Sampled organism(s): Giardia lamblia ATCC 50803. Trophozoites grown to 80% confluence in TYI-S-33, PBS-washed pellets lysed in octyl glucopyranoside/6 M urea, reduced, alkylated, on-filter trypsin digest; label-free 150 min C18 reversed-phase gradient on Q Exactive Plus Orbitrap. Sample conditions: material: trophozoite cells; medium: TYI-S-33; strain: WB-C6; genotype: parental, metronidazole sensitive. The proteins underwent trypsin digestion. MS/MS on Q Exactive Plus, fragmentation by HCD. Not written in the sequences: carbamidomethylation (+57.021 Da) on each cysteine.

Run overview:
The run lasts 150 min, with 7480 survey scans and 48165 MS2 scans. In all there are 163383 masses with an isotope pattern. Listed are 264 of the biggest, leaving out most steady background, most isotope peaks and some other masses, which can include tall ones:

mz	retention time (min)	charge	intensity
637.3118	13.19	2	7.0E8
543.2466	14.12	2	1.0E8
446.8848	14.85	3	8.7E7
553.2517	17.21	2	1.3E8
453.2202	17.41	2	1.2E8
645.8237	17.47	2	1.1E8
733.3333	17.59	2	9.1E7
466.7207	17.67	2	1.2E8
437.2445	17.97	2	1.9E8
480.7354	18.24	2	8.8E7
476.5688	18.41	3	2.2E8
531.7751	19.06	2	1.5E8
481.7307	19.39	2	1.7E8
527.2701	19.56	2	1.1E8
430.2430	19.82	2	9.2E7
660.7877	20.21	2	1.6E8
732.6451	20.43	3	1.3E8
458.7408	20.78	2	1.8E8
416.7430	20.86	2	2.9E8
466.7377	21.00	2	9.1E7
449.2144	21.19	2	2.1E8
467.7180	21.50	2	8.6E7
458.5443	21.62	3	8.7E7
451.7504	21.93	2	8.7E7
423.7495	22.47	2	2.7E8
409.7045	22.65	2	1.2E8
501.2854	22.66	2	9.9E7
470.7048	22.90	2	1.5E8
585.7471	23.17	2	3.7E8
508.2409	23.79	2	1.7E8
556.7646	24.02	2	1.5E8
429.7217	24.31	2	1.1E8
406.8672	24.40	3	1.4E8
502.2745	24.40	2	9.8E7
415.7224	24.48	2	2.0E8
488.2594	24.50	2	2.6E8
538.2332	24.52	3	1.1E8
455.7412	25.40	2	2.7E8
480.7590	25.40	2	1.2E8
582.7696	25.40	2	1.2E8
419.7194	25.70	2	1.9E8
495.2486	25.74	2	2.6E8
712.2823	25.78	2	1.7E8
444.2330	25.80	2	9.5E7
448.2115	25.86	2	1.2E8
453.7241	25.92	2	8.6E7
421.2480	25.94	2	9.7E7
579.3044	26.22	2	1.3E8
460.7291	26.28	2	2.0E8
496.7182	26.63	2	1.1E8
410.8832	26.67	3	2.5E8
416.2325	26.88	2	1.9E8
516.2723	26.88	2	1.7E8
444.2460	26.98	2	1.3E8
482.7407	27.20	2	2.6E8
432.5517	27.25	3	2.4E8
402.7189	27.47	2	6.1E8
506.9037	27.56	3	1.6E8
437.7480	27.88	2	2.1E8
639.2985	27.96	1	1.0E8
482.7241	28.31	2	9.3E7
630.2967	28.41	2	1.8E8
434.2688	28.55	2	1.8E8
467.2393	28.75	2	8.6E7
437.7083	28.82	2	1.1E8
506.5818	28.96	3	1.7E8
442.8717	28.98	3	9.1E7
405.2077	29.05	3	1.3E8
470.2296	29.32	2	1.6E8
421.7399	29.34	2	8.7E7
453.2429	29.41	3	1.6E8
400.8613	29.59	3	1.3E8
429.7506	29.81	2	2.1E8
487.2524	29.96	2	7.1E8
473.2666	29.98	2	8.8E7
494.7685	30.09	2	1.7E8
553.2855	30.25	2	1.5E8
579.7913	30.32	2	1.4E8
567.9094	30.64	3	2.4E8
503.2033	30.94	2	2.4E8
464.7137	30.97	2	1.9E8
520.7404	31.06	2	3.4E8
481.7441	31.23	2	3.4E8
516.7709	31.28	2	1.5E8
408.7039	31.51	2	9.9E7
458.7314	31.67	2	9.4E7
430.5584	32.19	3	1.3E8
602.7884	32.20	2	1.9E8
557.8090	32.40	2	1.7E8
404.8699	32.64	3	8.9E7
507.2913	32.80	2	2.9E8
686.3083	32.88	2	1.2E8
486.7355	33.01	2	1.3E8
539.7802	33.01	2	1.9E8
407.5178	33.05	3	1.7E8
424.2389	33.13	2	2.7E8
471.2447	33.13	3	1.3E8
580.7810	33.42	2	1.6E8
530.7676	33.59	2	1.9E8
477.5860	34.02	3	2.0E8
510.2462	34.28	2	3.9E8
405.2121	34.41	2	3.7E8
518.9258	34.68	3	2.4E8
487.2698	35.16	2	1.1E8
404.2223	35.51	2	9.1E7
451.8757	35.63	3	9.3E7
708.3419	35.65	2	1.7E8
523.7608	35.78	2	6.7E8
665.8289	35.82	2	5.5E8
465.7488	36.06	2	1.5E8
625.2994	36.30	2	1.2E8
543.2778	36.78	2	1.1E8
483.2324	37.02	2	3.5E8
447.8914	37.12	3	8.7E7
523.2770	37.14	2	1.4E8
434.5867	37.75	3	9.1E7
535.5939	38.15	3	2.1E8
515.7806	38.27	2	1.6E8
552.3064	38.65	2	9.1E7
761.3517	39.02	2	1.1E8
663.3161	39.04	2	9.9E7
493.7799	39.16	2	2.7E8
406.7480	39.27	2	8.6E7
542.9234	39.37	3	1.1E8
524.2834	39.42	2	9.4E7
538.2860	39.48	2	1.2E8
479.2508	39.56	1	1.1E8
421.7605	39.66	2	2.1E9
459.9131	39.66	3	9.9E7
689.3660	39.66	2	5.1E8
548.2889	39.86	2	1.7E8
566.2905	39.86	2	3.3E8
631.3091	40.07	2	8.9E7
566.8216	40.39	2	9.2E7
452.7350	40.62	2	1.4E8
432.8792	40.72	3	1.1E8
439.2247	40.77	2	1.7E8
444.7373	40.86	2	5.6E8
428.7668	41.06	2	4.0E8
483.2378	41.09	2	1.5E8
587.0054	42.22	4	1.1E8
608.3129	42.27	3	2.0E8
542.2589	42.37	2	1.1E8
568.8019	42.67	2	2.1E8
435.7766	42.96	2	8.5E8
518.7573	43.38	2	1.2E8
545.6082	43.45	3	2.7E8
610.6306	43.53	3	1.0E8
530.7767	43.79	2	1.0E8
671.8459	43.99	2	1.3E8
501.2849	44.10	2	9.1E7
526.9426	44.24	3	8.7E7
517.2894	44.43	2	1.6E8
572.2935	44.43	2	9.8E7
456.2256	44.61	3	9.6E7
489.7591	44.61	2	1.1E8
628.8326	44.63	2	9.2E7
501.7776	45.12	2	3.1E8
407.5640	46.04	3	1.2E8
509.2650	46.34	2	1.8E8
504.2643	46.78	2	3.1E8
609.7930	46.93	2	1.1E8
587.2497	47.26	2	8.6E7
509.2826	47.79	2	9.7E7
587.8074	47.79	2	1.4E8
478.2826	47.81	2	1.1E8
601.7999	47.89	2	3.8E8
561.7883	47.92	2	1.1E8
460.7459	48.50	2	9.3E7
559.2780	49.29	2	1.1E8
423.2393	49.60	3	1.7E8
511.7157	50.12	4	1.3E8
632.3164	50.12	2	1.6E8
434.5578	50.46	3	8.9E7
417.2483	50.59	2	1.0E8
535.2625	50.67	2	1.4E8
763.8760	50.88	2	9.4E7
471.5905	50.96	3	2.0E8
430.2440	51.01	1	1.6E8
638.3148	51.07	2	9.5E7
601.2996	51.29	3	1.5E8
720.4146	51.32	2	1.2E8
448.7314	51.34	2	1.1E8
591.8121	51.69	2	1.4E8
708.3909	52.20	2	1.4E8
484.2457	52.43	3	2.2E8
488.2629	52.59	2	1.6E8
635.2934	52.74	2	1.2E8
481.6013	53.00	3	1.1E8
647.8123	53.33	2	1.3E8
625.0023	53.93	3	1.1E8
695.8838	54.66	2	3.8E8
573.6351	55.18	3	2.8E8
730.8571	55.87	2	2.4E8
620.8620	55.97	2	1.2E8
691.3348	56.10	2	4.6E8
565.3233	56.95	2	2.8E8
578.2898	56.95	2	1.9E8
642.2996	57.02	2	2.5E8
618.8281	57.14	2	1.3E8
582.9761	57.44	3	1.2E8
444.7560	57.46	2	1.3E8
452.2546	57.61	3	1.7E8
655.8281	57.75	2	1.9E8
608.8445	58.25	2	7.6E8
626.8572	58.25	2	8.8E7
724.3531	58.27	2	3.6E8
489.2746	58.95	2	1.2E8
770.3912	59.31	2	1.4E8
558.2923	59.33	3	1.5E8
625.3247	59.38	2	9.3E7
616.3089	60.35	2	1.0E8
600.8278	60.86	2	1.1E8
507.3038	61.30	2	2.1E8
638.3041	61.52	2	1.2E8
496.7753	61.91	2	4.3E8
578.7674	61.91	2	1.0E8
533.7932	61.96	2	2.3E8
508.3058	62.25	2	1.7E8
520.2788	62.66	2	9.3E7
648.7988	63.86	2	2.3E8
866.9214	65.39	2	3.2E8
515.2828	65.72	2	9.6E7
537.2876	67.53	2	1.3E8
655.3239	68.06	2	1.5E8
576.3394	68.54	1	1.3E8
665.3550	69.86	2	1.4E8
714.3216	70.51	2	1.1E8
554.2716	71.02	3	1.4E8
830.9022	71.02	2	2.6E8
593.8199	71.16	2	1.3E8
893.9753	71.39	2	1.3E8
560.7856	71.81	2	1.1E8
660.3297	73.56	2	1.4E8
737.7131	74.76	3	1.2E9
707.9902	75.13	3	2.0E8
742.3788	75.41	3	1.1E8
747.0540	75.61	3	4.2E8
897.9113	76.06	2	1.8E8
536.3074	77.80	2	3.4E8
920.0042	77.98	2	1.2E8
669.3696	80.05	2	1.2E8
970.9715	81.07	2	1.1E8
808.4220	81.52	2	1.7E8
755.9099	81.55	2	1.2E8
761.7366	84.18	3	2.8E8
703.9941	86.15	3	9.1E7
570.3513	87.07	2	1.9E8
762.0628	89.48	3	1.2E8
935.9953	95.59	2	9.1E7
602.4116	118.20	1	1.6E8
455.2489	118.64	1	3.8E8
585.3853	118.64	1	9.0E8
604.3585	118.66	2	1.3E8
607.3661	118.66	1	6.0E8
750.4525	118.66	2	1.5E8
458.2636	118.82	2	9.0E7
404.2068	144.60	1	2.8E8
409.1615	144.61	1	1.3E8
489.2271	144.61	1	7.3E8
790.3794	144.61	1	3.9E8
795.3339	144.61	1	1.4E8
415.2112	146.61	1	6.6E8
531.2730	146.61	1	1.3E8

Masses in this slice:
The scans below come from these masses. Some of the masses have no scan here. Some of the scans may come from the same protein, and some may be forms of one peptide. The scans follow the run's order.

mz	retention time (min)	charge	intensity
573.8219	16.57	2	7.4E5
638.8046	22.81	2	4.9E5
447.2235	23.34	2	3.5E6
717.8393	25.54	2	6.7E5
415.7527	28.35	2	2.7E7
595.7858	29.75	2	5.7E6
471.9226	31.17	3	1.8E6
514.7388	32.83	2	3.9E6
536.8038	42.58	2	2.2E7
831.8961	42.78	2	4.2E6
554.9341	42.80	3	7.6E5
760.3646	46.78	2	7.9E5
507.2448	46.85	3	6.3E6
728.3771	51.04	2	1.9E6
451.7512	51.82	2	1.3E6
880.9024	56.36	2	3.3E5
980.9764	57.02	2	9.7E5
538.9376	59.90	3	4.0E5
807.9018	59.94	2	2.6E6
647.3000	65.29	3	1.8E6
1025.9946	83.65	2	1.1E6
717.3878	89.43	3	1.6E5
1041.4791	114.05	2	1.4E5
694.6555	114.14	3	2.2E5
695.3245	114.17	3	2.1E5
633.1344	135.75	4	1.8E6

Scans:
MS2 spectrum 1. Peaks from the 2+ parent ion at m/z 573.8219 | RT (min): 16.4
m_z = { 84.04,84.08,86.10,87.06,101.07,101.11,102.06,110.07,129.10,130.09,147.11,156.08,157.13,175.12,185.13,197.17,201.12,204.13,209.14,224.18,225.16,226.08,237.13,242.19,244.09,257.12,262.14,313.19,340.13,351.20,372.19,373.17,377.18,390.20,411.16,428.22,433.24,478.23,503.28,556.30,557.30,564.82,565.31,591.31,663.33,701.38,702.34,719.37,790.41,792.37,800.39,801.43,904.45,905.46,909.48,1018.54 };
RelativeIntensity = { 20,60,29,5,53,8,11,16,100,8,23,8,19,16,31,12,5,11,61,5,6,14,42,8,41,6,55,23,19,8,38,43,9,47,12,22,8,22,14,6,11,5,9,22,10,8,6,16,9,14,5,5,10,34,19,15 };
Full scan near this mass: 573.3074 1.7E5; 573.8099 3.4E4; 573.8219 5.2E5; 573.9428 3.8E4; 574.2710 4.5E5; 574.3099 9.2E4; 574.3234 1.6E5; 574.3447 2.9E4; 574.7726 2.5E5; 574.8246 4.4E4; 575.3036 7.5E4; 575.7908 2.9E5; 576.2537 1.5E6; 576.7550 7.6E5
Interpreted peaks: y1 +K (147.11); y2 +G (204.13); y4 +TQ (433.24); y6 +TE (663.33); y7 +E (792.37); y8 +L (905.46); y9 +L (1018.54); b2 +KL (242.19); y1-H2O (129.10); y1-NH3 (130.09); b2-H2O (224.18); b2-NH3 (225.16); a1 (101.11); parent-H2O++ (564.82); parent-NH3++ (565.31); immonium E-H2O (84.04); immonium K-NH3 (84.08); immonium L/I (86.10); immonium Q (101.07); immonium E (102.06)
Proposed peptide: KLLETETQGK (high, 99%)
From: Vacuolar ATP synthase subunit G (GL50803_0014660, A0A644F2C9)
Probable second peptide in the scan: ENNAQLTSDR/2 at m/z 574.27, with y1 (175.12); b2 (244.09); y3 (377.18); y4 (478.23); y5 (591.31); y6 (719.37); y7 (790.41); y8 (904.45)

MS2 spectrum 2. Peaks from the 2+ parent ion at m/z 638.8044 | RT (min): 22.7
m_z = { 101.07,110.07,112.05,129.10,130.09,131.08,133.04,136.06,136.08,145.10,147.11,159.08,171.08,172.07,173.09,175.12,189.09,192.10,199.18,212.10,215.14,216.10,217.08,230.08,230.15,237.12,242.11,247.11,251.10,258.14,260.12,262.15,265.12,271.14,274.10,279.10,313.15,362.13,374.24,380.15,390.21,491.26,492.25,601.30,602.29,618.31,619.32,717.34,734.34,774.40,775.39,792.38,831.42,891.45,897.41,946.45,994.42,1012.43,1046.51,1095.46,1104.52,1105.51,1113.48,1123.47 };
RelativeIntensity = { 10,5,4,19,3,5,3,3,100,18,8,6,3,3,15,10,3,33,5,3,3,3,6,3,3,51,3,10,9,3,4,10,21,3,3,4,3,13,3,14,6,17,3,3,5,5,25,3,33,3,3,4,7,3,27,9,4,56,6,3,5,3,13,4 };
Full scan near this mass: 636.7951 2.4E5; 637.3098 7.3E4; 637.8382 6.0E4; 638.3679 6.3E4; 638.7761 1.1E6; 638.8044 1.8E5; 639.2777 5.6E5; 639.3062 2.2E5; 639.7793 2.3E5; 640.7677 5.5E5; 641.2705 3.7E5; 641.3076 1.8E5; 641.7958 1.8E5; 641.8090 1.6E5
Interpreted peaks: y1 +K (147.11); y3 +VQ (374.24); y5 +ED (618.31); y7 +GV (774.40); y8 +G (831.42); y9 +D (946.45); y11 +SA (1104.52); b2 +TA (173.09); b3 +S (260.12); y1-H2O (129.10); y1-NH3 (130.09); y2-NH3 (258.14); b3-H2O (242.11); b4-H2O (313.15); b12-NH3 (1113.48); a2 (145.10); immonium Q (101.07)
Proposed peptide: TASADGGVEDVQK (fairly high, 90%)
From: mitogen-activated protein kinase kinase (GL50803_0022165, A8BZ76)

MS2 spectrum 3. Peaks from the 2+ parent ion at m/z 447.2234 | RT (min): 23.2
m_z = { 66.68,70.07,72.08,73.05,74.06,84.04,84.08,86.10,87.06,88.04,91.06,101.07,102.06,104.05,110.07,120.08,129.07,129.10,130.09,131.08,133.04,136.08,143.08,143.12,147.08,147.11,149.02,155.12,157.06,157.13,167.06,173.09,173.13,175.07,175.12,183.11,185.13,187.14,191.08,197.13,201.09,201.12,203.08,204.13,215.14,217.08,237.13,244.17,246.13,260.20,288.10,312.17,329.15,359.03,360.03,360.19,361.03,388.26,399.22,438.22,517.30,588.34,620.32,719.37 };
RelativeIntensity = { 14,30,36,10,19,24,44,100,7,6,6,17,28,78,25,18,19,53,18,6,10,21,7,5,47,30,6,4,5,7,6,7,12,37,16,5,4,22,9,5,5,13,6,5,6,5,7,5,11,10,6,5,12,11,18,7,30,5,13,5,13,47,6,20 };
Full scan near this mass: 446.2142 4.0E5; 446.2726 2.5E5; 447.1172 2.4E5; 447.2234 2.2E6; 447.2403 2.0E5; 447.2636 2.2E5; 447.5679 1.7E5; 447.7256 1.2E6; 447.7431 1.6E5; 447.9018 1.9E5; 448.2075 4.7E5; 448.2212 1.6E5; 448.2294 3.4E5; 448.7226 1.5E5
Interpreted peaks: none
Proposed peptide: no reliable match

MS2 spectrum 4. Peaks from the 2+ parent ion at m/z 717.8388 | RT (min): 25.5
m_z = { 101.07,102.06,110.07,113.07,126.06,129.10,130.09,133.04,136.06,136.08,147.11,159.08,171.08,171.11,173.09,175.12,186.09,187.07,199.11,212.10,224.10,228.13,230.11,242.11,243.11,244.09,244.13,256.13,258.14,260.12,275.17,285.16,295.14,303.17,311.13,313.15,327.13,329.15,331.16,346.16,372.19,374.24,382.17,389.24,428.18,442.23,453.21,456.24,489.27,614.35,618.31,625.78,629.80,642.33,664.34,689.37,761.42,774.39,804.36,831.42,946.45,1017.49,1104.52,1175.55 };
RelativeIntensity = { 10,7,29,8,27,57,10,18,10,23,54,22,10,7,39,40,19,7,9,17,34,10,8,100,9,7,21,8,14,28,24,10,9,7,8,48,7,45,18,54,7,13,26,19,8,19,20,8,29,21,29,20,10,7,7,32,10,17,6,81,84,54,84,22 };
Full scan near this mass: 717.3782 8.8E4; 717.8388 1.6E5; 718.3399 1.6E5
Against scan 2, this peptide measures about 158.07 Da heavier. Recurring here: that scan's y1, y3, y5, y7, y8, y9 and y11. Moved by the same mass: that scan's b2 to 331.16 (b4 here).
Interpreted peaks: y1 +K (147.11); y2 +Q (275.17); y3 +V (374.24); y4 +D (489.27); y5 +E (618.31); y7 +GV (774.39); y8 +G (831.42); y9 +D (946.45); y10 +A (1017.49); y11 +S (1104.52); y12 +A (1175.55); b2 +AS (159.08); b3 +T (260.12); b4 +A (331.16); y1-H2O (129.10); y1-NH3 (130.09); y2-NH3 (258.14); y13-H2O++ (629.80); b3-H2O (242.11); b4-H2O (313.15); int(TA) (173.09); int(AD) (187.07); int(ASA-H2O) (212.10); int(VQ) (228.13); int(ASA) (230.11); int(ADG) (244.09); int(DGGV) (329.15); immonium Q (101.07); immonium E (102.06)
Proposed peptide: ASTASADGGVEDVQK (high, 99%)
From: mitogen-activated protein kinase kinase (GL50803_0022165, A8BZ76)

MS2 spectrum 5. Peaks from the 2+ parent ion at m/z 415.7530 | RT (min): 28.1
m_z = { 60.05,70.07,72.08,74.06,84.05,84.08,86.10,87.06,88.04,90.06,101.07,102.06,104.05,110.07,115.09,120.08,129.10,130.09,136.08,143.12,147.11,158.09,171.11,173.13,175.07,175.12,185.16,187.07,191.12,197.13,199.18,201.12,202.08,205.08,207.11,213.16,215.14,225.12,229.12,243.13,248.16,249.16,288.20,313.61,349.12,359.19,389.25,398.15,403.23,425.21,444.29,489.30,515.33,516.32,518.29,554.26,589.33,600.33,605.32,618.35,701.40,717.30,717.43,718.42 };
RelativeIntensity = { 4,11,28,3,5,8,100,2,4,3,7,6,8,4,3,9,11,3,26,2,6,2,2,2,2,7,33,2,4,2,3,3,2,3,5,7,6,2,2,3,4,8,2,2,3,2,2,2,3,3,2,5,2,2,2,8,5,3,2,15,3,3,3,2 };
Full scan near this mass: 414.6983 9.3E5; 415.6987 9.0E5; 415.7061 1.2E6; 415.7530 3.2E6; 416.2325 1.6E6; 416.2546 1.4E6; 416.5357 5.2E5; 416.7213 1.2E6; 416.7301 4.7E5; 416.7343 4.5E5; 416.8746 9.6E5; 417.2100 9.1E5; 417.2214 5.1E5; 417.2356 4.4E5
Interpreted peaks: y1 +K (147.11); y2 +T (248.16); y4 +LQ (489.30); y5 +E (618.35); b2 +LV (213.16); y1-H2O (129.10); y1-NH3 (130.09); y3-NH3 (359.19); y5-H2O (600.33); a2 (185.16); int(VE-CO) (201.12); int(EL-CO) (215.14); int(EL-H2O) (225.12); int(VE) (229.12); int(EL) (243.13); immonium V (72.08); immonium T (74.06); immonium E-H2O (84.05); immonium K-NH3 (84.08); immonium L/I (86.10); immonium Q (101.07); immonium E (102.06)
Proposed peptide: LVELQTK (fairly high, 90%)
From: Vacuolar ATP synthase subunit G (GL50803_0014660, A0A644F2C9)

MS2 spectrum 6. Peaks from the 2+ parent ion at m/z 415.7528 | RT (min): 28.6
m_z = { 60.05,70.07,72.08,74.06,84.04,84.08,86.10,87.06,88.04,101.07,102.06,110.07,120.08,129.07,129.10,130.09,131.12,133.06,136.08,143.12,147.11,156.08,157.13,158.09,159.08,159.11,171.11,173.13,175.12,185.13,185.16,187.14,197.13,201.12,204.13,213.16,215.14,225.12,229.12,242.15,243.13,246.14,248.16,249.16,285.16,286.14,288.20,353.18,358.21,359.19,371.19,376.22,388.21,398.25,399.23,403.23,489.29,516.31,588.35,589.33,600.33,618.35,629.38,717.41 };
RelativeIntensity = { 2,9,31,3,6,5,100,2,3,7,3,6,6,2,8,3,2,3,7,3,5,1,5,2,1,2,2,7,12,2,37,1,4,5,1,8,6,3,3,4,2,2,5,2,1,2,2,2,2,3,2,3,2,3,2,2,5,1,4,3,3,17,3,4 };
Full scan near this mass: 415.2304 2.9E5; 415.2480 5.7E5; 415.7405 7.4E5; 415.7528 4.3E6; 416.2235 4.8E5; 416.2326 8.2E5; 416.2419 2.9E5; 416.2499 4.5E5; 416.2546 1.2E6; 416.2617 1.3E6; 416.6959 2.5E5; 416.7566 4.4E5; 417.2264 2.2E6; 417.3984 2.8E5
The same precursor as scan 5. Shared peaks include scan 5's b2, y1, y2 and y5.
Interpreted peaks: y1 +K (147.11); y2 +T (248.16); y3 +Q (376.22); y5 +EL (618.35); y6 +V (717.41); b2 +LV (213.16); y1-H2O (129.10); y1-NH3 (130.09); y3-H2O (358.21); y3-NH3 (359.19); y5-H2O (600.33); a2 (185.16); int(VE-CO) (201.12); int(EL-CO) (215.14); int(EL-H2O) (225.12); int(VE) (229.12); int(LQ) (242.15); int(EL) (243.13); int(ELQ-H2O) (353.18); int(ELQ) (371.19); immonium V (72.08); immonium T (74.06); immonium E-H2O (84.04); immonium K-NH3 (84.08); immonium L/I (86.10); immonium Q (101.07); immonium E (102.06)
Proposed peptide: LVELQTK (fairly high, 95%)
From: Vacuolar ATP synthase subunit G (GL50803_0014660, A0A644F2C9)

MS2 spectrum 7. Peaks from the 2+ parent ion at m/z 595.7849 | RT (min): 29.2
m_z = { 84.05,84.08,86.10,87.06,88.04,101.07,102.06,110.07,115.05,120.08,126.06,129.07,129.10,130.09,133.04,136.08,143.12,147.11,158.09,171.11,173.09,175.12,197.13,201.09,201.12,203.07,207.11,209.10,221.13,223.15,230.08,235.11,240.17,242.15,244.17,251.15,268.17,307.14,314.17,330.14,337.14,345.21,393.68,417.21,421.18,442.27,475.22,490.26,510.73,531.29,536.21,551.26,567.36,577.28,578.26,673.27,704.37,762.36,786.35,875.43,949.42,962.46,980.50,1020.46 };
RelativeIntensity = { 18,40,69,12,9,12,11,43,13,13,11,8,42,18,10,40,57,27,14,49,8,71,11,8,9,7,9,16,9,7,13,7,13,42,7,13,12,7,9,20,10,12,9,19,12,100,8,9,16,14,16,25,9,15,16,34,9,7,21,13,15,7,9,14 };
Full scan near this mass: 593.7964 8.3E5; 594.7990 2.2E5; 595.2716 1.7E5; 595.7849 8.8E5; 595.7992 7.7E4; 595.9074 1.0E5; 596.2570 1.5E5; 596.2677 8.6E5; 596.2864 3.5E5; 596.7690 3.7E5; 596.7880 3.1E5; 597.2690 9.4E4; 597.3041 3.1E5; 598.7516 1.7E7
Interpreted peaks: y1 +K (147.11); y2 +C (307.14); y3 +N (421.18); y4 +D (536.21); y5 +H (673.27); y5++ (337.14); y6 +L (786.35); y6++ (393.68); y7 +Y (949.42); y7++ (475.22); y8 +A (1020.46); y8++ (510.73); b2 +GL (171.11); b3 +A (242.15); y1-H2O (129.10); y1-NH3 (130.09); a2 (143.12); int(AY-CO) (207.11); int(LH-CO) (223.15); int(AY) (235.11); int(LH) (251.15); immonium K-NH3 (84.08); immonium L/I (86.10); immonium N (87.06); immonium D (88.04); immonium H (110.07); immonium C(cam) (133.04); immonium Y (136.08)
Proposed peptide: GLAYLHDNCK (high, 99%)
From: mitogen-activated protein kinase kinase (GL50803_0022165, A8BZ76)
Probable second peptide in the scan: GGDSGNFDPPTK/2 at m/z 596.27, with b2 (115.05); b3 (230.08); y3 (345.21); y4 (442.27); y8 (875.43); y9 (962.46)

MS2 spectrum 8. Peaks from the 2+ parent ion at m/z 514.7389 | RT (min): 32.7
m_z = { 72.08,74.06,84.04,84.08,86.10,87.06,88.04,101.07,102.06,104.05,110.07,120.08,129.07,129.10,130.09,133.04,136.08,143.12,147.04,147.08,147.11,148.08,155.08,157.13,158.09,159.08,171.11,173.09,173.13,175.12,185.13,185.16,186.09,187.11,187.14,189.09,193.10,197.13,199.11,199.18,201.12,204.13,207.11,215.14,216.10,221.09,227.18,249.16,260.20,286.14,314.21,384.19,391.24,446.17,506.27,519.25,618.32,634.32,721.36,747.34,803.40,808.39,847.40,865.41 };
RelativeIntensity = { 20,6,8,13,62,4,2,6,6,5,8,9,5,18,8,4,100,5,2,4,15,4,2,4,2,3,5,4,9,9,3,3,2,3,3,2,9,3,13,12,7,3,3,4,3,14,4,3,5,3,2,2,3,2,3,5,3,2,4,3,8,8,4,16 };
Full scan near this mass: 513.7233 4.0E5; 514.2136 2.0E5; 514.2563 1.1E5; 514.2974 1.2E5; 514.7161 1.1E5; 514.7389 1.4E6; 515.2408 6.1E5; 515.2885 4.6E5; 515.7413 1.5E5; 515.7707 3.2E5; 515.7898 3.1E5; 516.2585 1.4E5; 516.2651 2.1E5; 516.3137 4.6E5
Interpreted peaks: y1 +K (147.11); y2 +L (260.20); y3 +M (391.24); y5 +QD (634.32); y6 +S (721.36); y7 +S (808.39); y8 +G (865.41); b2 +YG (221.09); y1-H2O (129.10); y1-NH3 (130.09); y8-H2O (847.40); a2 (193.10); int(SQ) (216.10); immonium Q-NH3 (84.04); immonium K-NH3 (84.08); immonium L/I (86.10); immonium D (88.04); immonium Q (101.07); immonium M (104.05); immonium Y (136.08)
Proposed peptide: YGSSQDMLK (high, 99%)
From: mitogen-activated protein kinase kinase (GL50803_0022165, A8BZ76)

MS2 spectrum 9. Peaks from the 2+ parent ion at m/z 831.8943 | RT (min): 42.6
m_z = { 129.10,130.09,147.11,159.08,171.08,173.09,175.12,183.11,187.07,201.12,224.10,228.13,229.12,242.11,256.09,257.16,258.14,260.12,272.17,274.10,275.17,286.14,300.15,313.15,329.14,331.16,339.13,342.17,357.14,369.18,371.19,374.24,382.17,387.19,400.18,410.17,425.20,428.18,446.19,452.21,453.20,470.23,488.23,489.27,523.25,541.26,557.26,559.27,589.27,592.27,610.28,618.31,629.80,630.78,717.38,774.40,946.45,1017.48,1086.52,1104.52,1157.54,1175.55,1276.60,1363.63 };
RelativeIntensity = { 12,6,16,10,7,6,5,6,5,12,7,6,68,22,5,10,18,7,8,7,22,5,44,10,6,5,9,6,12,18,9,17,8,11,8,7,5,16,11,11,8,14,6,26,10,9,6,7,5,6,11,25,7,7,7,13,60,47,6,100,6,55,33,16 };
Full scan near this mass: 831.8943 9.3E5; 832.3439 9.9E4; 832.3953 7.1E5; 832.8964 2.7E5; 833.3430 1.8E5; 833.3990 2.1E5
Compared with scan 4, this peptide measures about 228.11 Da heavier. The peaks in common include scan 4's y3, y4, y5, y7, y9, y10, y11 and y12. Moved by the same mass: that scan's b2 to 387.19 (b4 here), b3 to 488.23 (b5 here), b4 to 559.27 (b6 here).
Interpreted peaks: y1 +K (147.11); y2 +Q (275.17); y3 +V (374.24); y4 +D (489.27); y5 +E (618.31); y6 +V (717.38); y7 +G (774.40); y9 +DG (946.45); y10 +A (1017.48); y11 +S (1104.52); y12 +A (1175.55); y13 +T (1276.60); y14 +S (1363.63); b2 +LD (229.12); b3 +A (300.15); b4 +S (387.19); b5 +T (488.23); b6 +A (559.27); y1-H2O (129.10); y1-NH3 (130.09); y2-H2O (257.16); y2-NH3 (258.14); y12-H2O (1157.54); y13-H2O++ (629.80); b4-H2O (369.18); b5-H2O (470.23); b6-H2O (541.26); a2 (201.12); int(AS) (159.08); int(TA) (173.09); int(DA) (187.07); int(VQ) (228.13); int(AST-H2O) (242.11); int(DAS-H2O) (256.09); int(AST) (260.12); int(DAS) (274.10); int(GVE) (286.14); int(DGGV) (329.14); int(ASTA) (331.16)
Proposed peptide: LDASTASADGGVEDVQK (high, 99%)
From: mitogen-activated protein kinase kinase (GL50803_0022165, A8BZ76)

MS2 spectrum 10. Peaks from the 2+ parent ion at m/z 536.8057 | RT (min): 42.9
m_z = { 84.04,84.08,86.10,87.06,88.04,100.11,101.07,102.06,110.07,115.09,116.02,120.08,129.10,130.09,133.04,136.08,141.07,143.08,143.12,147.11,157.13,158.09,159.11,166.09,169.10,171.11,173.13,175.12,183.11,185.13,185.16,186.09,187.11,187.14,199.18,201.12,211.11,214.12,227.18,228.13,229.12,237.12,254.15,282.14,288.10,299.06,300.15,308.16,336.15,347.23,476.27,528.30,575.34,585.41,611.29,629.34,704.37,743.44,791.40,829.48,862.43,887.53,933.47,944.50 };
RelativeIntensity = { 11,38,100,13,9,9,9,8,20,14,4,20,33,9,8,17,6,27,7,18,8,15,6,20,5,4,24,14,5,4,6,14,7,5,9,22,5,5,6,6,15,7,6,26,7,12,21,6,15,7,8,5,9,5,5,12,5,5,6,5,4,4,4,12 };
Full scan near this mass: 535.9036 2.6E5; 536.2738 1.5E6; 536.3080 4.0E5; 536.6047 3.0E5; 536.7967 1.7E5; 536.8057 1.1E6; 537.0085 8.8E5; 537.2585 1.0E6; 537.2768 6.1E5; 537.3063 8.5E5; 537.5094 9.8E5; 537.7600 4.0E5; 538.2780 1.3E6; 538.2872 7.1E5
Interpreted peaks: y1 +R (175.12); y5 (585.41); y7 +ED (829.48); y8 +D (944.50); y1-NH3 (158.09); parent-NH3++ (528.30); immonium E-H2O (84.04); immonium K-NH3 (84.08); immonium L/I (86.10); immonium D (88.04); immonium E (102.06)
Proposed peptide: KDEDIALLR (low, 40%) or NAAEIVQISK (very low, 20%) or something unlisted (low, 40%)
More than one peptide fits the precursor and some of the fragments.

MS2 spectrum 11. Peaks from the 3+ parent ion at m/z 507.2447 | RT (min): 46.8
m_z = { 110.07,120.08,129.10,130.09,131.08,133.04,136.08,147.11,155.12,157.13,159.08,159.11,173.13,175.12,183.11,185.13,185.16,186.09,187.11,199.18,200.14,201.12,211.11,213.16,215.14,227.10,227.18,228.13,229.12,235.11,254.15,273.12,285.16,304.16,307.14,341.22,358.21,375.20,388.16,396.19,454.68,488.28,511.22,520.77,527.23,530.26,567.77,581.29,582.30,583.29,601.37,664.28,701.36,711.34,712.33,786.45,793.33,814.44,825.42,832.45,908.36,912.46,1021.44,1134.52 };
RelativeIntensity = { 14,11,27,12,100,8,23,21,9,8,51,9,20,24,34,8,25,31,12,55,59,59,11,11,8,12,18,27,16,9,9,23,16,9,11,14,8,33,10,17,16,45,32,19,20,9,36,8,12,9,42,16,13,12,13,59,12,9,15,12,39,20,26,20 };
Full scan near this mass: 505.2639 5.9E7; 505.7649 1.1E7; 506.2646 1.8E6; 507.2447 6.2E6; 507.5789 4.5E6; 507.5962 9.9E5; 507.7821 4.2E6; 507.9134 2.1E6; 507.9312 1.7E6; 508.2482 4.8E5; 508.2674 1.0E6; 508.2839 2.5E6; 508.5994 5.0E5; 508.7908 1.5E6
Interpreted peaks: y1 +K (147.11); y2 +C (307.14); y4 +GY (527.23); y5 +H (664.28); y6 +E (793.33); y7 +D (908.36); y7++ (454.68); y8 +I (1021.44); y8++ (511.22); y9 +L (1134.52); y9++ (567.77); b2 +SA (159.08); b3 +N (273.12); y1-H2O (129.10); y1-NH3 (130.09); y6-H2O++ (388.16); a2 (131.08); int(NIL) (341.22); immonium H (110.07); immonium C(cam) (133.04); immonium Y (136.08)
Proposed peptide: SANILIDEHGYCK (high, 99%)
From: mitogen-activated protein kinase kinase (GL50803_0022165, A8BZ76)
Probable second peptide in the scan: EVGQLLAER/2 at m/z 507.78, with y1 (175.12); b2 (229.12); y2 (304.16); y3 (375.20); y4 (488.28); y5 (601.37); y7 (786.45)

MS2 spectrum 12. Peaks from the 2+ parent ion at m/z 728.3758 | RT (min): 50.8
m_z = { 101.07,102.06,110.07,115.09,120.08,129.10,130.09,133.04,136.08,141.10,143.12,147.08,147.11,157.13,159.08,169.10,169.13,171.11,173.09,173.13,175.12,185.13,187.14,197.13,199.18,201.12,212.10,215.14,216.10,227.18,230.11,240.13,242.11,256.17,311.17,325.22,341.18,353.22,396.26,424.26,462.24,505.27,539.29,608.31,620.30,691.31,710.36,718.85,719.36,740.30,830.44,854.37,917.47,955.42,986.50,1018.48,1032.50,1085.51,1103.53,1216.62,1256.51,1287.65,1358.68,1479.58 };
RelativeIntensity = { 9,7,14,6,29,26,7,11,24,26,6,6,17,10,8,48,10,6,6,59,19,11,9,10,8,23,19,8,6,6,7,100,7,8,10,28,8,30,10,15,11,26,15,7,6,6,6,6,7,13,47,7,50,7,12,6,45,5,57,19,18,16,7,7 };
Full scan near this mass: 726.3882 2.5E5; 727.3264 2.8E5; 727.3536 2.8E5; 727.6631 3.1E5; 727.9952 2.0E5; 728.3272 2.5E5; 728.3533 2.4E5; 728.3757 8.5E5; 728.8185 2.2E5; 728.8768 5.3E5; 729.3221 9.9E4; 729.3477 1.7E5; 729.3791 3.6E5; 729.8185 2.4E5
Interpreted peaks: y1 +R (175.12); y4 +TQT (505.27); y5 +D (620.30); y7 +PL (830.44); y8 +S (917.47); y9 +D (1032.50); y10 +A (1103.53); y11 +L (1216.62); y12 +A (1287.65); y13 +A (1358.68); b2 +PA (169.10); b3 +A (240.13); b4 +L (353.22); b5 +A (424.26); b6 +D (539.29); y10-H2O (1085.51); b7-H2O (608.31); a2 (141.10); a4 (325.22); a5 (396.26); int(AL-CO) (157.13); int(AL) (185.13); int(TQ-H2O) (212.10); int(TQ) (230.11); int(AAL) (256.17); immonium Q (101.07)
Proposed peptide: PAALADSPLDTQTR (high, 99%)
From: TatD related DNase (GL50803_0092892, A0A644FAP9)

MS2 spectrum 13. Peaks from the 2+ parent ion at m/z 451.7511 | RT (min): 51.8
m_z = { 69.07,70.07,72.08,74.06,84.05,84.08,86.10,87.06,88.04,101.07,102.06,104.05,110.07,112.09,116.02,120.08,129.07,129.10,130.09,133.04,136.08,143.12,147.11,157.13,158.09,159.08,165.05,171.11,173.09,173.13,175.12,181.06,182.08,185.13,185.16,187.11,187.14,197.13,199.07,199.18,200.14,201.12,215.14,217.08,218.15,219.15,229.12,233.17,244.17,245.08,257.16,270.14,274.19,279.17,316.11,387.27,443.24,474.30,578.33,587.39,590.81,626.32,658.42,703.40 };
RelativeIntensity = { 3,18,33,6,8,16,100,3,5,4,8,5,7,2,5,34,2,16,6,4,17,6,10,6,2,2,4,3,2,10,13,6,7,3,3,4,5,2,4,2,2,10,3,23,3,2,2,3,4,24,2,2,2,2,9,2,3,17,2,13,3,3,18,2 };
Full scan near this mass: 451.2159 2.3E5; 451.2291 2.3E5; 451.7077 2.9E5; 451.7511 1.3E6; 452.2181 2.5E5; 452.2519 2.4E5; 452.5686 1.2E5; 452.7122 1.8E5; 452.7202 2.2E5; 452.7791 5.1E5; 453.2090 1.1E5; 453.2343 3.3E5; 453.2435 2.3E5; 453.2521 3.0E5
Interpreted peaks: y1 +R (175.12); y2 +V (274.19); y3 +L (387.27); y4 +S (474.30); y5 +L (587.39); y6 +A (658.42); b2 +DE (245.08); b3 +A (316.11); y1-NH3 (158.09); y2-NH3 (257.16); a1 (88.04); a2 (217.08); parent-NH3++ (443.24); int(AL-CO) (157.13); int(LS-CO) (173.13); int(AL) (185.13); int(LS) (201.12); immonium V (72.08); immonium E-H2O (84.05); immonium L/I (86.10); immonium E (102.06); immonium R-NH3 (112.09)
Proposed peptide: DEALSLVR (high, 99%)
From: TatD related DNase (GL50803_0092892, A0A644FAP9)

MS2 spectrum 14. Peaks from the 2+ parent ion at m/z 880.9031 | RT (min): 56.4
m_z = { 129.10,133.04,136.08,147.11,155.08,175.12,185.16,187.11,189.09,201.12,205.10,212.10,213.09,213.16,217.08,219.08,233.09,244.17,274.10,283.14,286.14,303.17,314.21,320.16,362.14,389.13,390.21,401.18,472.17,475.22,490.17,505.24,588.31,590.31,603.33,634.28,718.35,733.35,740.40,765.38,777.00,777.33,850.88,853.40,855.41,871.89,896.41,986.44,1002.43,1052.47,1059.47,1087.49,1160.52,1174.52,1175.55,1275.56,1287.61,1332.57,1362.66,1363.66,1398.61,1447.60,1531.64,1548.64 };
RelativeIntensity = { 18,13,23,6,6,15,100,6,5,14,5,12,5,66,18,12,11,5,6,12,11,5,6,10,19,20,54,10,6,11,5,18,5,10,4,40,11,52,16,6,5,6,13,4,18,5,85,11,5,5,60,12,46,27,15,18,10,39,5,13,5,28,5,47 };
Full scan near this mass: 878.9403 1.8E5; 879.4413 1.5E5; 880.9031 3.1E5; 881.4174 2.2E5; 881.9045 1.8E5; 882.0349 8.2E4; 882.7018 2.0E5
Interpreted peaks: y1 +R (175.12); y4 +GGT (390.21); y5 +D (505.24); y6 +E (634.28); y7 +V (733.35); y8 +Y (896.41); y9 +Y (1059.47); y10 +T (1160.52); y11 +D (1275.56); y12 +G (1332.57); y13 +D (1447.60); y14 +T (1548.64); b2 +LV (213.16); b3 +T (314.21); a2 (185.16); parent-H2O++ (871.89); int(TD-CO) (189.09); int(VT) (201.12); int(TD) (217.08); int(TDG) (274.10); int(TDGD) (389.13); immonium Y (136.08)
Proposed peptide: LVTDGDTYYVEDGGTR (high, 99%)
From: DNA-directed DNA polymerase (GL50803_0010775, A8BJK0)

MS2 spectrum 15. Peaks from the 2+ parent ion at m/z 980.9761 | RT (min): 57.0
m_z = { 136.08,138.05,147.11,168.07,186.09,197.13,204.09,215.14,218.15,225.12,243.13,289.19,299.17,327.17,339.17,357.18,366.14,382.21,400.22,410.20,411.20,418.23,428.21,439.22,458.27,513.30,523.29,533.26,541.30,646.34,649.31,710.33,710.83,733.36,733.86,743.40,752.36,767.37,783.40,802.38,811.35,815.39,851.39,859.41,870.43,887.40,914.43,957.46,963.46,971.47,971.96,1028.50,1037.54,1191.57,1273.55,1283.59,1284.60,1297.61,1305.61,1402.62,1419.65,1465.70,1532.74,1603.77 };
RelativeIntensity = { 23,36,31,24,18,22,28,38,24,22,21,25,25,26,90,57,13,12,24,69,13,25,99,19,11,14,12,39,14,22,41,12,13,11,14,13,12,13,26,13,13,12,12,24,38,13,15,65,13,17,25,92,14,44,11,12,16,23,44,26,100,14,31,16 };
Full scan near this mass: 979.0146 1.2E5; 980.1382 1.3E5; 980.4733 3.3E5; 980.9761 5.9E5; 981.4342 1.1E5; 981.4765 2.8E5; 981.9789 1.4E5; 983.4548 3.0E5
Interpreted peaks: y1 +K (147.11); y2 +A (218.15); y3 +A (289.19); y4 +E (418.23); y5 +D (533.26); y6 +I (646.34); y7 +H (783.40); y8 +S (870.43); y9 +S (957.46); y10 +A (1028.50); y11 +Y (1191.57); y12 +N (1305.61); y13 +N (1419.65); y13++ (710.33); y14 +L (1532.74); y15 +A (1603.77); y16++ +N (859.41); b2 +EI (243.13); b3 +N (357.18); b4 +A (428.21); b5 +L (541.30); y4-H2O (400.22); y13-NH3 (1402.62); b2-H2O (225.12); b3-H2O (339.17); b4-H2O (410.20); b5-H2O (523.29); b7-NH3 (752.36); b8-H2O (914.43); a2 (215.14); a5 (513.30); parent-H2O++ (971.47); parent-NH3++ (971.96); int(NA) (186.09); int(INA) (299.17); immonium Y (136.08); y13++ iso1 (710.83)
Proposed peptide: EINALNNYASSHIDEAAK selected as M+1 (high, 99%)
From: Vacuolar ATP synthase subunit G (GL50803_0014660, A0A644F2C9)

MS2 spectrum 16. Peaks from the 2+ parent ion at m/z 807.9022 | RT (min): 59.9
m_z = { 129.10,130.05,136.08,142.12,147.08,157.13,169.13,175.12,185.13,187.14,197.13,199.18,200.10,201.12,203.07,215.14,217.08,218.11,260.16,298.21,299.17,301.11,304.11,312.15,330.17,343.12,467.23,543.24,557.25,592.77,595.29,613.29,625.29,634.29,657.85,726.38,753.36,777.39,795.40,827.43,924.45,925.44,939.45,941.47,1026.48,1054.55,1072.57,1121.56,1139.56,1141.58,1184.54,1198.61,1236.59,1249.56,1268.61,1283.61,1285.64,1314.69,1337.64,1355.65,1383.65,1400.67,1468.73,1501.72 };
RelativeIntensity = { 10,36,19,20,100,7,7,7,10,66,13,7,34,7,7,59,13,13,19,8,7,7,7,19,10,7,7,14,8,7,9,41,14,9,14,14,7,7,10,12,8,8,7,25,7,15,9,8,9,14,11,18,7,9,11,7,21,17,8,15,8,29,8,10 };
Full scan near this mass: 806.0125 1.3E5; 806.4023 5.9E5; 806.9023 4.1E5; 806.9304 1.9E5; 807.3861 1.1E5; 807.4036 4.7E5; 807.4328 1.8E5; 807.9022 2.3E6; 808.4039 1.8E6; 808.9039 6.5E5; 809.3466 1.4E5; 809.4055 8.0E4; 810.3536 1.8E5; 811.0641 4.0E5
Interpreted peaks: y1 +Q (147.08); y2 +L (260.16); y5 +HES (613.29); y6 +L (726.38); y7 +T (827.43); y8 +N (941.47); y9 +L (1054.55); y10 +S (1141.58); y11 +G (1198.61); y12 +S (1285.64); y13 +D (1400.67); y14 +T (1501.72); b2 +IT (215.14); b3 +D (330.17); b11 (1139.56); b12 +E (1268.61); b13 +S (1355.65); b14 +L (1468.73); y1-NH3 (130.05); y5-H2O (595.29); y8-NH3 (924.45); y13-NH3 (1383.65); b2-H2O (197.13); b3-H2O (312.15); b6-H2O (543.24); b11-H2O (1121.56); b13-H2O (1337.64); a2 (187.14); int(SL) (201.12); int(DS) (203.07); int(TD) (217.08); int(TDS) (304.11); int(LHES) (467.23); y8-NH3 iso1 (925.44)
Proposed peptide: ITDSGSLNTLHESLQ (high, 99%)
From: mitogen-activated protein kinase kinase (GL50803_0022165, A8BZ76)

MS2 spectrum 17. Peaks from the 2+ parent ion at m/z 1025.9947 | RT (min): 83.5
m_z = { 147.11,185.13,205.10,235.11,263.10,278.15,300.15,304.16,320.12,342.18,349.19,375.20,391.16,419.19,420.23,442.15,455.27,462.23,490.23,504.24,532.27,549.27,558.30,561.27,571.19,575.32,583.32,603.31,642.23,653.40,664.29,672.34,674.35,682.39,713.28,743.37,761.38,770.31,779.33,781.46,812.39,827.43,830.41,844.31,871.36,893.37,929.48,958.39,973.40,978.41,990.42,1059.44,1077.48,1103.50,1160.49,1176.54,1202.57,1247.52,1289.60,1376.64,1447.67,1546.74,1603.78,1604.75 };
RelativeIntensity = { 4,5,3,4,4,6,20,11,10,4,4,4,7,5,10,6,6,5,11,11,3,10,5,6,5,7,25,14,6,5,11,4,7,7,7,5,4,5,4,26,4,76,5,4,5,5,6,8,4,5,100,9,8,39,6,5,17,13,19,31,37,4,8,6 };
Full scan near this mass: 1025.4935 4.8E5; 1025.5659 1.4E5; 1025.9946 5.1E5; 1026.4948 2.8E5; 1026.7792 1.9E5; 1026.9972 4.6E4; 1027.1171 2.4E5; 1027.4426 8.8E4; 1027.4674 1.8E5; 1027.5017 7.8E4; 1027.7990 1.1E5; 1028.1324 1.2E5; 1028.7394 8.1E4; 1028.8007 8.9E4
Interpreted peaks: y1 +K (147.11); y2 +M (278.15); y3 +A (349.19); y4 +A (420.23); y5 +E (549.27); y6 +D (664.29); y7 +D (779.33); y8 +N (893.37); y9 +P (990.42); y10 +L (1103.50); y11 +V (1202.57); y12 +S (1289.60); y13 +S (1376.64); y14 +A (1447.67); y15 +V (1546.74); y16 +G (1603.78); b2 +LA (185.13); b3 +D (300.15); b5 +FG (504.24); b6 +V (603.31); b7 +A (674.35); b8 +S (761.38); y9-NH3 (973.40); b8-H2O (743.37); b9-H2O (830.41); b10-H2O (929.48); a6 (575.32); int(FG) (205.10); int(DF-CO) (235.11); int(DF) (263.10); int(FGV) (304.16); int(DFG) (320.12); int(FGVA) (375.20); int(ADFG) (391.16); int(PNDD) (442.15); int(PNDDEA) (642.23)
Proposed peptide: LADFGVASSVLPNDDEAAMK selected as M+1 (high, 99%)
From: mitogen-activated protein kinase kinase (GL50803_0022165, A8BZ76)

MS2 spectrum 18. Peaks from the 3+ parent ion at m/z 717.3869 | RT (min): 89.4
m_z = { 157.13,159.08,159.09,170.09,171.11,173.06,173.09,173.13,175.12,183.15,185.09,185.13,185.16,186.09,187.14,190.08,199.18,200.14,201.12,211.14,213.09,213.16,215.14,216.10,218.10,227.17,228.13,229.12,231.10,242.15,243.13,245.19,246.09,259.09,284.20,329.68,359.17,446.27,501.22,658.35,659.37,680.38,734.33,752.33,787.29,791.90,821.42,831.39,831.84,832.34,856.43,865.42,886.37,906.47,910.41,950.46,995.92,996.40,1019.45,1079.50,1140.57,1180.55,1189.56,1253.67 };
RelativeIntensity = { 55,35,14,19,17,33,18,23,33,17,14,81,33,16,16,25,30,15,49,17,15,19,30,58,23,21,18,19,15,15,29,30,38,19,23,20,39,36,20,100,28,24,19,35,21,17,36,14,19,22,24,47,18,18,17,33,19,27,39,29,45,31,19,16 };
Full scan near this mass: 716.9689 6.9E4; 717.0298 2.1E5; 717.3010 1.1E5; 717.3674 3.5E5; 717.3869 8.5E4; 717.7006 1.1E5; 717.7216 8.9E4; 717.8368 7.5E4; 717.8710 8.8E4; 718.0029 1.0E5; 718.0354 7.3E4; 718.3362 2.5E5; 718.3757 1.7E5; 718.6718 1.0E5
Interpreted peaks: y4 (446.27); y6 +PH (680.38); y10 (1140.57); y11 +L (1253.67); b2 +IA (185.13); b3 +V (284.20); a2 (157.13)
Proposed peptide: IAVLEEELLGFQQPHGELK (medium, 70%) or something unlisted (very low, 30%)
From: Uncharacterized protein (GL50803_0010773, A8BJJ6), if the peptide is right

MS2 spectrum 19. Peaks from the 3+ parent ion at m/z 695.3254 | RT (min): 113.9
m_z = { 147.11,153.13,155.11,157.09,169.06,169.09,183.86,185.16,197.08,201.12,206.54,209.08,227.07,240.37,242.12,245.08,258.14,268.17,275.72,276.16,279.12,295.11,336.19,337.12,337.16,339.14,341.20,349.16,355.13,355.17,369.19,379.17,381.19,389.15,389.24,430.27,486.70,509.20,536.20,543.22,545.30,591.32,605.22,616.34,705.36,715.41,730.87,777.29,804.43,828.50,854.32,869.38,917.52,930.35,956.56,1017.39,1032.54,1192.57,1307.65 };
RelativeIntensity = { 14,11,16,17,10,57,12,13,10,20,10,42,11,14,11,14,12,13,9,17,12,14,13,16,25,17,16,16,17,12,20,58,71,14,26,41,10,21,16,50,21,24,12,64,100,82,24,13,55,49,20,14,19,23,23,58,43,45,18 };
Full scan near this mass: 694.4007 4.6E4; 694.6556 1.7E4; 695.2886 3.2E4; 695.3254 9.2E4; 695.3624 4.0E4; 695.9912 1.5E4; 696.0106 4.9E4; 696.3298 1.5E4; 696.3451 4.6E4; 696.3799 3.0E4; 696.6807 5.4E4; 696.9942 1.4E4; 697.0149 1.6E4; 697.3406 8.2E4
Interpreted peaks: y1 +K (147.11); y2 +E (276.16); y3 +L (389.24); y5 +AM (591.32); y6 +N (705.36); y7 +V (804.43); y8 +L (917.52); y9 +D (1032.54); y10 +C (1192.57); b2 +ED (245.08); b5 +AGY (536.20); b8 +SPG (777.29); y2-H2O (258.14); b2-H2O (227.07); b4-H2O (355.13); b6-H2O (605.22); int(SPG) (242.12); int(PGL) (268.17); int(LCD) (389.15); int(PGLCD) (543.22)
Proposed peptide: EDAGYSPGLCDLVNAMLEK selected as M+2 (high, 99%)
From: mitogen-activated protein kinase kinase (GL50803_0022165, A8BZ76)

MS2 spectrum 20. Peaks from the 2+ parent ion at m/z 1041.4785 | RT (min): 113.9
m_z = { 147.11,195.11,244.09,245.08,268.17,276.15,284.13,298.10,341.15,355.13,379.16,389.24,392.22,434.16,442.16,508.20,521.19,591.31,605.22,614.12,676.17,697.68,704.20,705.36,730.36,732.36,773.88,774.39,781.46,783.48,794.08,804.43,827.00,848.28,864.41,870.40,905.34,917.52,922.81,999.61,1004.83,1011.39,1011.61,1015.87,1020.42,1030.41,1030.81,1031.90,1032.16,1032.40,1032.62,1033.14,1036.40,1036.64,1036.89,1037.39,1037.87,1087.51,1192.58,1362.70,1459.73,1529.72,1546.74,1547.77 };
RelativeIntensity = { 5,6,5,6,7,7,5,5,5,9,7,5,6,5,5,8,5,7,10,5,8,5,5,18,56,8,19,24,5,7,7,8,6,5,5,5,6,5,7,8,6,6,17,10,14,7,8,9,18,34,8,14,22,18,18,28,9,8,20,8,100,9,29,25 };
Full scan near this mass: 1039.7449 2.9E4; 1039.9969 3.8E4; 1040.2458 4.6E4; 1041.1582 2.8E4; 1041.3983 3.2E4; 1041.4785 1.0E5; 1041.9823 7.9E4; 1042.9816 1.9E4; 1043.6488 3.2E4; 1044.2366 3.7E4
Interpreted peaks: y1 +K (147.11); y2 +E (276.15); y3 +L (389.24); y5 +AM (591.31); y6 +N (705.36); y7 +V (804.43); y8 +L (917.52); y10 +CD (1192.58); y12 +GL (1362.70); y13 +P (1459.73); y13++ (730.36); y14 +S (1546.74); y14++ (773.88); b2 +ED (245.08); y14-NH3 (1529.72); b3-H2O (298.10); b4-H2O (355.13); b6-H2O (605.22); b10-H2O (1032.40); int(DAG) (244.09); int(PGL) (268.17); int(AGYS) (379.16); y14++ iso1 (774.39)
Proposed peptide: EDAGYSPGLCDLVNAMLEK (high, 99%)
From: mitogen-activated protein kinase kinase (GL50803_0022165, A8BZ76)

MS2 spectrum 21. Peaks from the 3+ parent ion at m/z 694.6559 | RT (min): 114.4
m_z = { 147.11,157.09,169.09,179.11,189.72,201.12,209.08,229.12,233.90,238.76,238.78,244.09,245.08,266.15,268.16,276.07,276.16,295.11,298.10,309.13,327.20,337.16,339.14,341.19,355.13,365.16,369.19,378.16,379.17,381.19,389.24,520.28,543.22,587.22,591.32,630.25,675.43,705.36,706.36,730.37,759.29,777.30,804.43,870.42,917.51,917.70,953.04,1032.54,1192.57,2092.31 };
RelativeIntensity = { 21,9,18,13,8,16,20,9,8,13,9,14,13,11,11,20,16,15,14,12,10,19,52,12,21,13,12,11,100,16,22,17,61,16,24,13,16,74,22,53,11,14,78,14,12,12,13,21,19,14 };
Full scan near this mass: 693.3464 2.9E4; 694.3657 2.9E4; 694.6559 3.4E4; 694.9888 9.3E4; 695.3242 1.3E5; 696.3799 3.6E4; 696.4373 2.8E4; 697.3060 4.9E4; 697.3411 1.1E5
Same neutral mass as scan 20, in a different charge state and at about the same time. Shared peaks include scan 20's y2, y3, y5, y6, y7, y8, y10 and y13++.
Interpreted peaks: y1 +K (147.11); y2 +E (276.16); y3 +L (389.24); y4 +M (520.28); y5 +A (591.32); y6 +N (705.36); y7 +V (804.43); y8 +L (917.51); y9 +D (1032.54); y10 +C (1192.57); y13++ +PGL (730.37); b2 +ED (245.08); b8 (777.30); b3-H2O (298.10); b4-H2O (355.13); b8-H2O (759.29); int(DL-CO) (201.12); int(DL) (229.12); int(DAG) (244.09); int(CD) (276.07); int(LVN) (327.20); int(PGLCD) (543.22)
Proposed peptide: EDAGYSPGLCDLVNAMLEK (high, 99%)
From: mitogen-activated protein kinase kinase (GL50803_0022165, A8BZ76)

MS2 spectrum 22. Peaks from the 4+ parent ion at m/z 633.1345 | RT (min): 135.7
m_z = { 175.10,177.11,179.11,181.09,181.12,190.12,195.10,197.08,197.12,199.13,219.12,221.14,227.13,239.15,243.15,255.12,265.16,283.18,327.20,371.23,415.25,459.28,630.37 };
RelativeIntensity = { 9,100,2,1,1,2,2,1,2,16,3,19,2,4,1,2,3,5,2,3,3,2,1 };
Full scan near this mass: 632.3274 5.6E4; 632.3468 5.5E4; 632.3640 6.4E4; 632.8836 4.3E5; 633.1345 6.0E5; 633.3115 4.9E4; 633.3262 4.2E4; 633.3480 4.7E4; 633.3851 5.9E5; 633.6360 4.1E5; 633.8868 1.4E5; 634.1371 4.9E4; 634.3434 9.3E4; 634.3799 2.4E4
Interpreted peaks: none
Proposed peptide: no peptide assigned

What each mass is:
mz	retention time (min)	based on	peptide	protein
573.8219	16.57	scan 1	KLLETETQGK	Vacuolar ATP synthase subunit G (A0A644F2C9)
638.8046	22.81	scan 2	TASADGGVEDVQK	mitogen-activated protein kinase kinase (A8BZ76)
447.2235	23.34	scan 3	not assigned	-
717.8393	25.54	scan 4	ASTASADGGVEDVQK	mitogen-activated protein kinase kinase (A8BZ76)
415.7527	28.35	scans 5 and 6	LVELQTK	Vacuolar ATP synthase subunit G (A0A644F2C9)
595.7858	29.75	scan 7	GLAYLHDNCK	mitogen-activated protein kinase kinase (A8BZ76)
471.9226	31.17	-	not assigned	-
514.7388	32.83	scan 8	YGSSQDMLK	mitogen-activated protein kinase kinase (A8BZ76)
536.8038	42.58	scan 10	KDEDIALLR (only a guess)	-
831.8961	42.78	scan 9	LDASTASADGGVEDVQK	mitogen-activated protein kinase kinase (A8BZ76)
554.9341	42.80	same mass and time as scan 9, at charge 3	LDASTASADGGVEDVQK	mitogen-activated protein kinase kinase (A8BZ76)
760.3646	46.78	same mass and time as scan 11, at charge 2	SANILIDEHGYCK	mitogen-activated protein kinase kinase (A8BZ76)
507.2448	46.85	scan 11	SANILIDEHGYCK	mitogen-activated protein kinase kinase (A8BZ76)
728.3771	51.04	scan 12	PAALADSPLDTQTR	TatD related DNase (A0A644FAP9)
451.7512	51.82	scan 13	DEALSLVR	TatD related DNase (A0A644FAP9)
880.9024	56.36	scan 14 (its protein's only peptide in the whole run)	LVTDGDTYYVEDGGTR	DNA-directed DNA polymerase (A8BJK0) (rests on one peptide)
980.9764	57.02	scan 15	EINALNNYASSHIDEAAK selected as M+1	Vacuolar ATP synthase subunit G (A0A644F2C9)
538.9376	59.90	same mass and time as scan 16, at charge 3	ITDSGSLNTLHESLQ	mitogen-activated protein kinase kinase (A8BZ76)
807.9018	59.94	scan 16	ITDSGSLNTLHESLQ	mitogen-activated protein kinase kinase (A8BZ76)
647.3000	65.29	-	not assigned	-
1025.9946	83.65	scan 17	LADFGVASSVLPNDDEAAMK selected as M+1	mitogen-activated protein kinase kinase (A8BZ76)
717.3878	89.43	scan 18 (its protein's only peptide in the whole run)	IAVLEEELLGFQQPHGELK (uncertain)	Uncharacterized protein (A8BJJ6), if the peptide is right (rests on one peptide)
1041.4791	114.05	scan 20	EDAGYSPGLCDLVNAMLEK	mitogen-activated protein kinase kinase (A8BZ76)
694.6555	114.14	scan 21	EDAGYSPGLCDLVNAMLEK	mitogen-activated protein kinase kinase (A8BZ76)
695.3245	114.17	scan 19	EDAGYSPGLCDLVNAMLEK selected as M+2	mitogen-activated protein kinase kinase (A8BZ76)
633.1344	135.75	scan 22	not assigned	-

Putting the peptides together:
- Scans 1, 5, 6 and 15: 3 peptides of Vacuolar ATP synthase subunit G (GL50803_0014660, A0A644F2C9). These scans cover residues 10-19, 55-61 and 80-97 of its 106 residues.
- Scans 2, 4, 7, 8, 9, 11, 16, 17, 19, 20 and 21: 9 peptides of mitogen-activated protein kinase kinase (GL50803_0022165, A8BZ76). These scans cover residues 10-26, 36-50, 155-163, 185-194, 202-234 and 299-317 of its 357 residues.
- Scans 12 and 13: 2 peptides of TatD related DNase (GL50803_0092892, A0A644FAP9). These scans cover residues 216-229 and 364-371 of its 391 residues.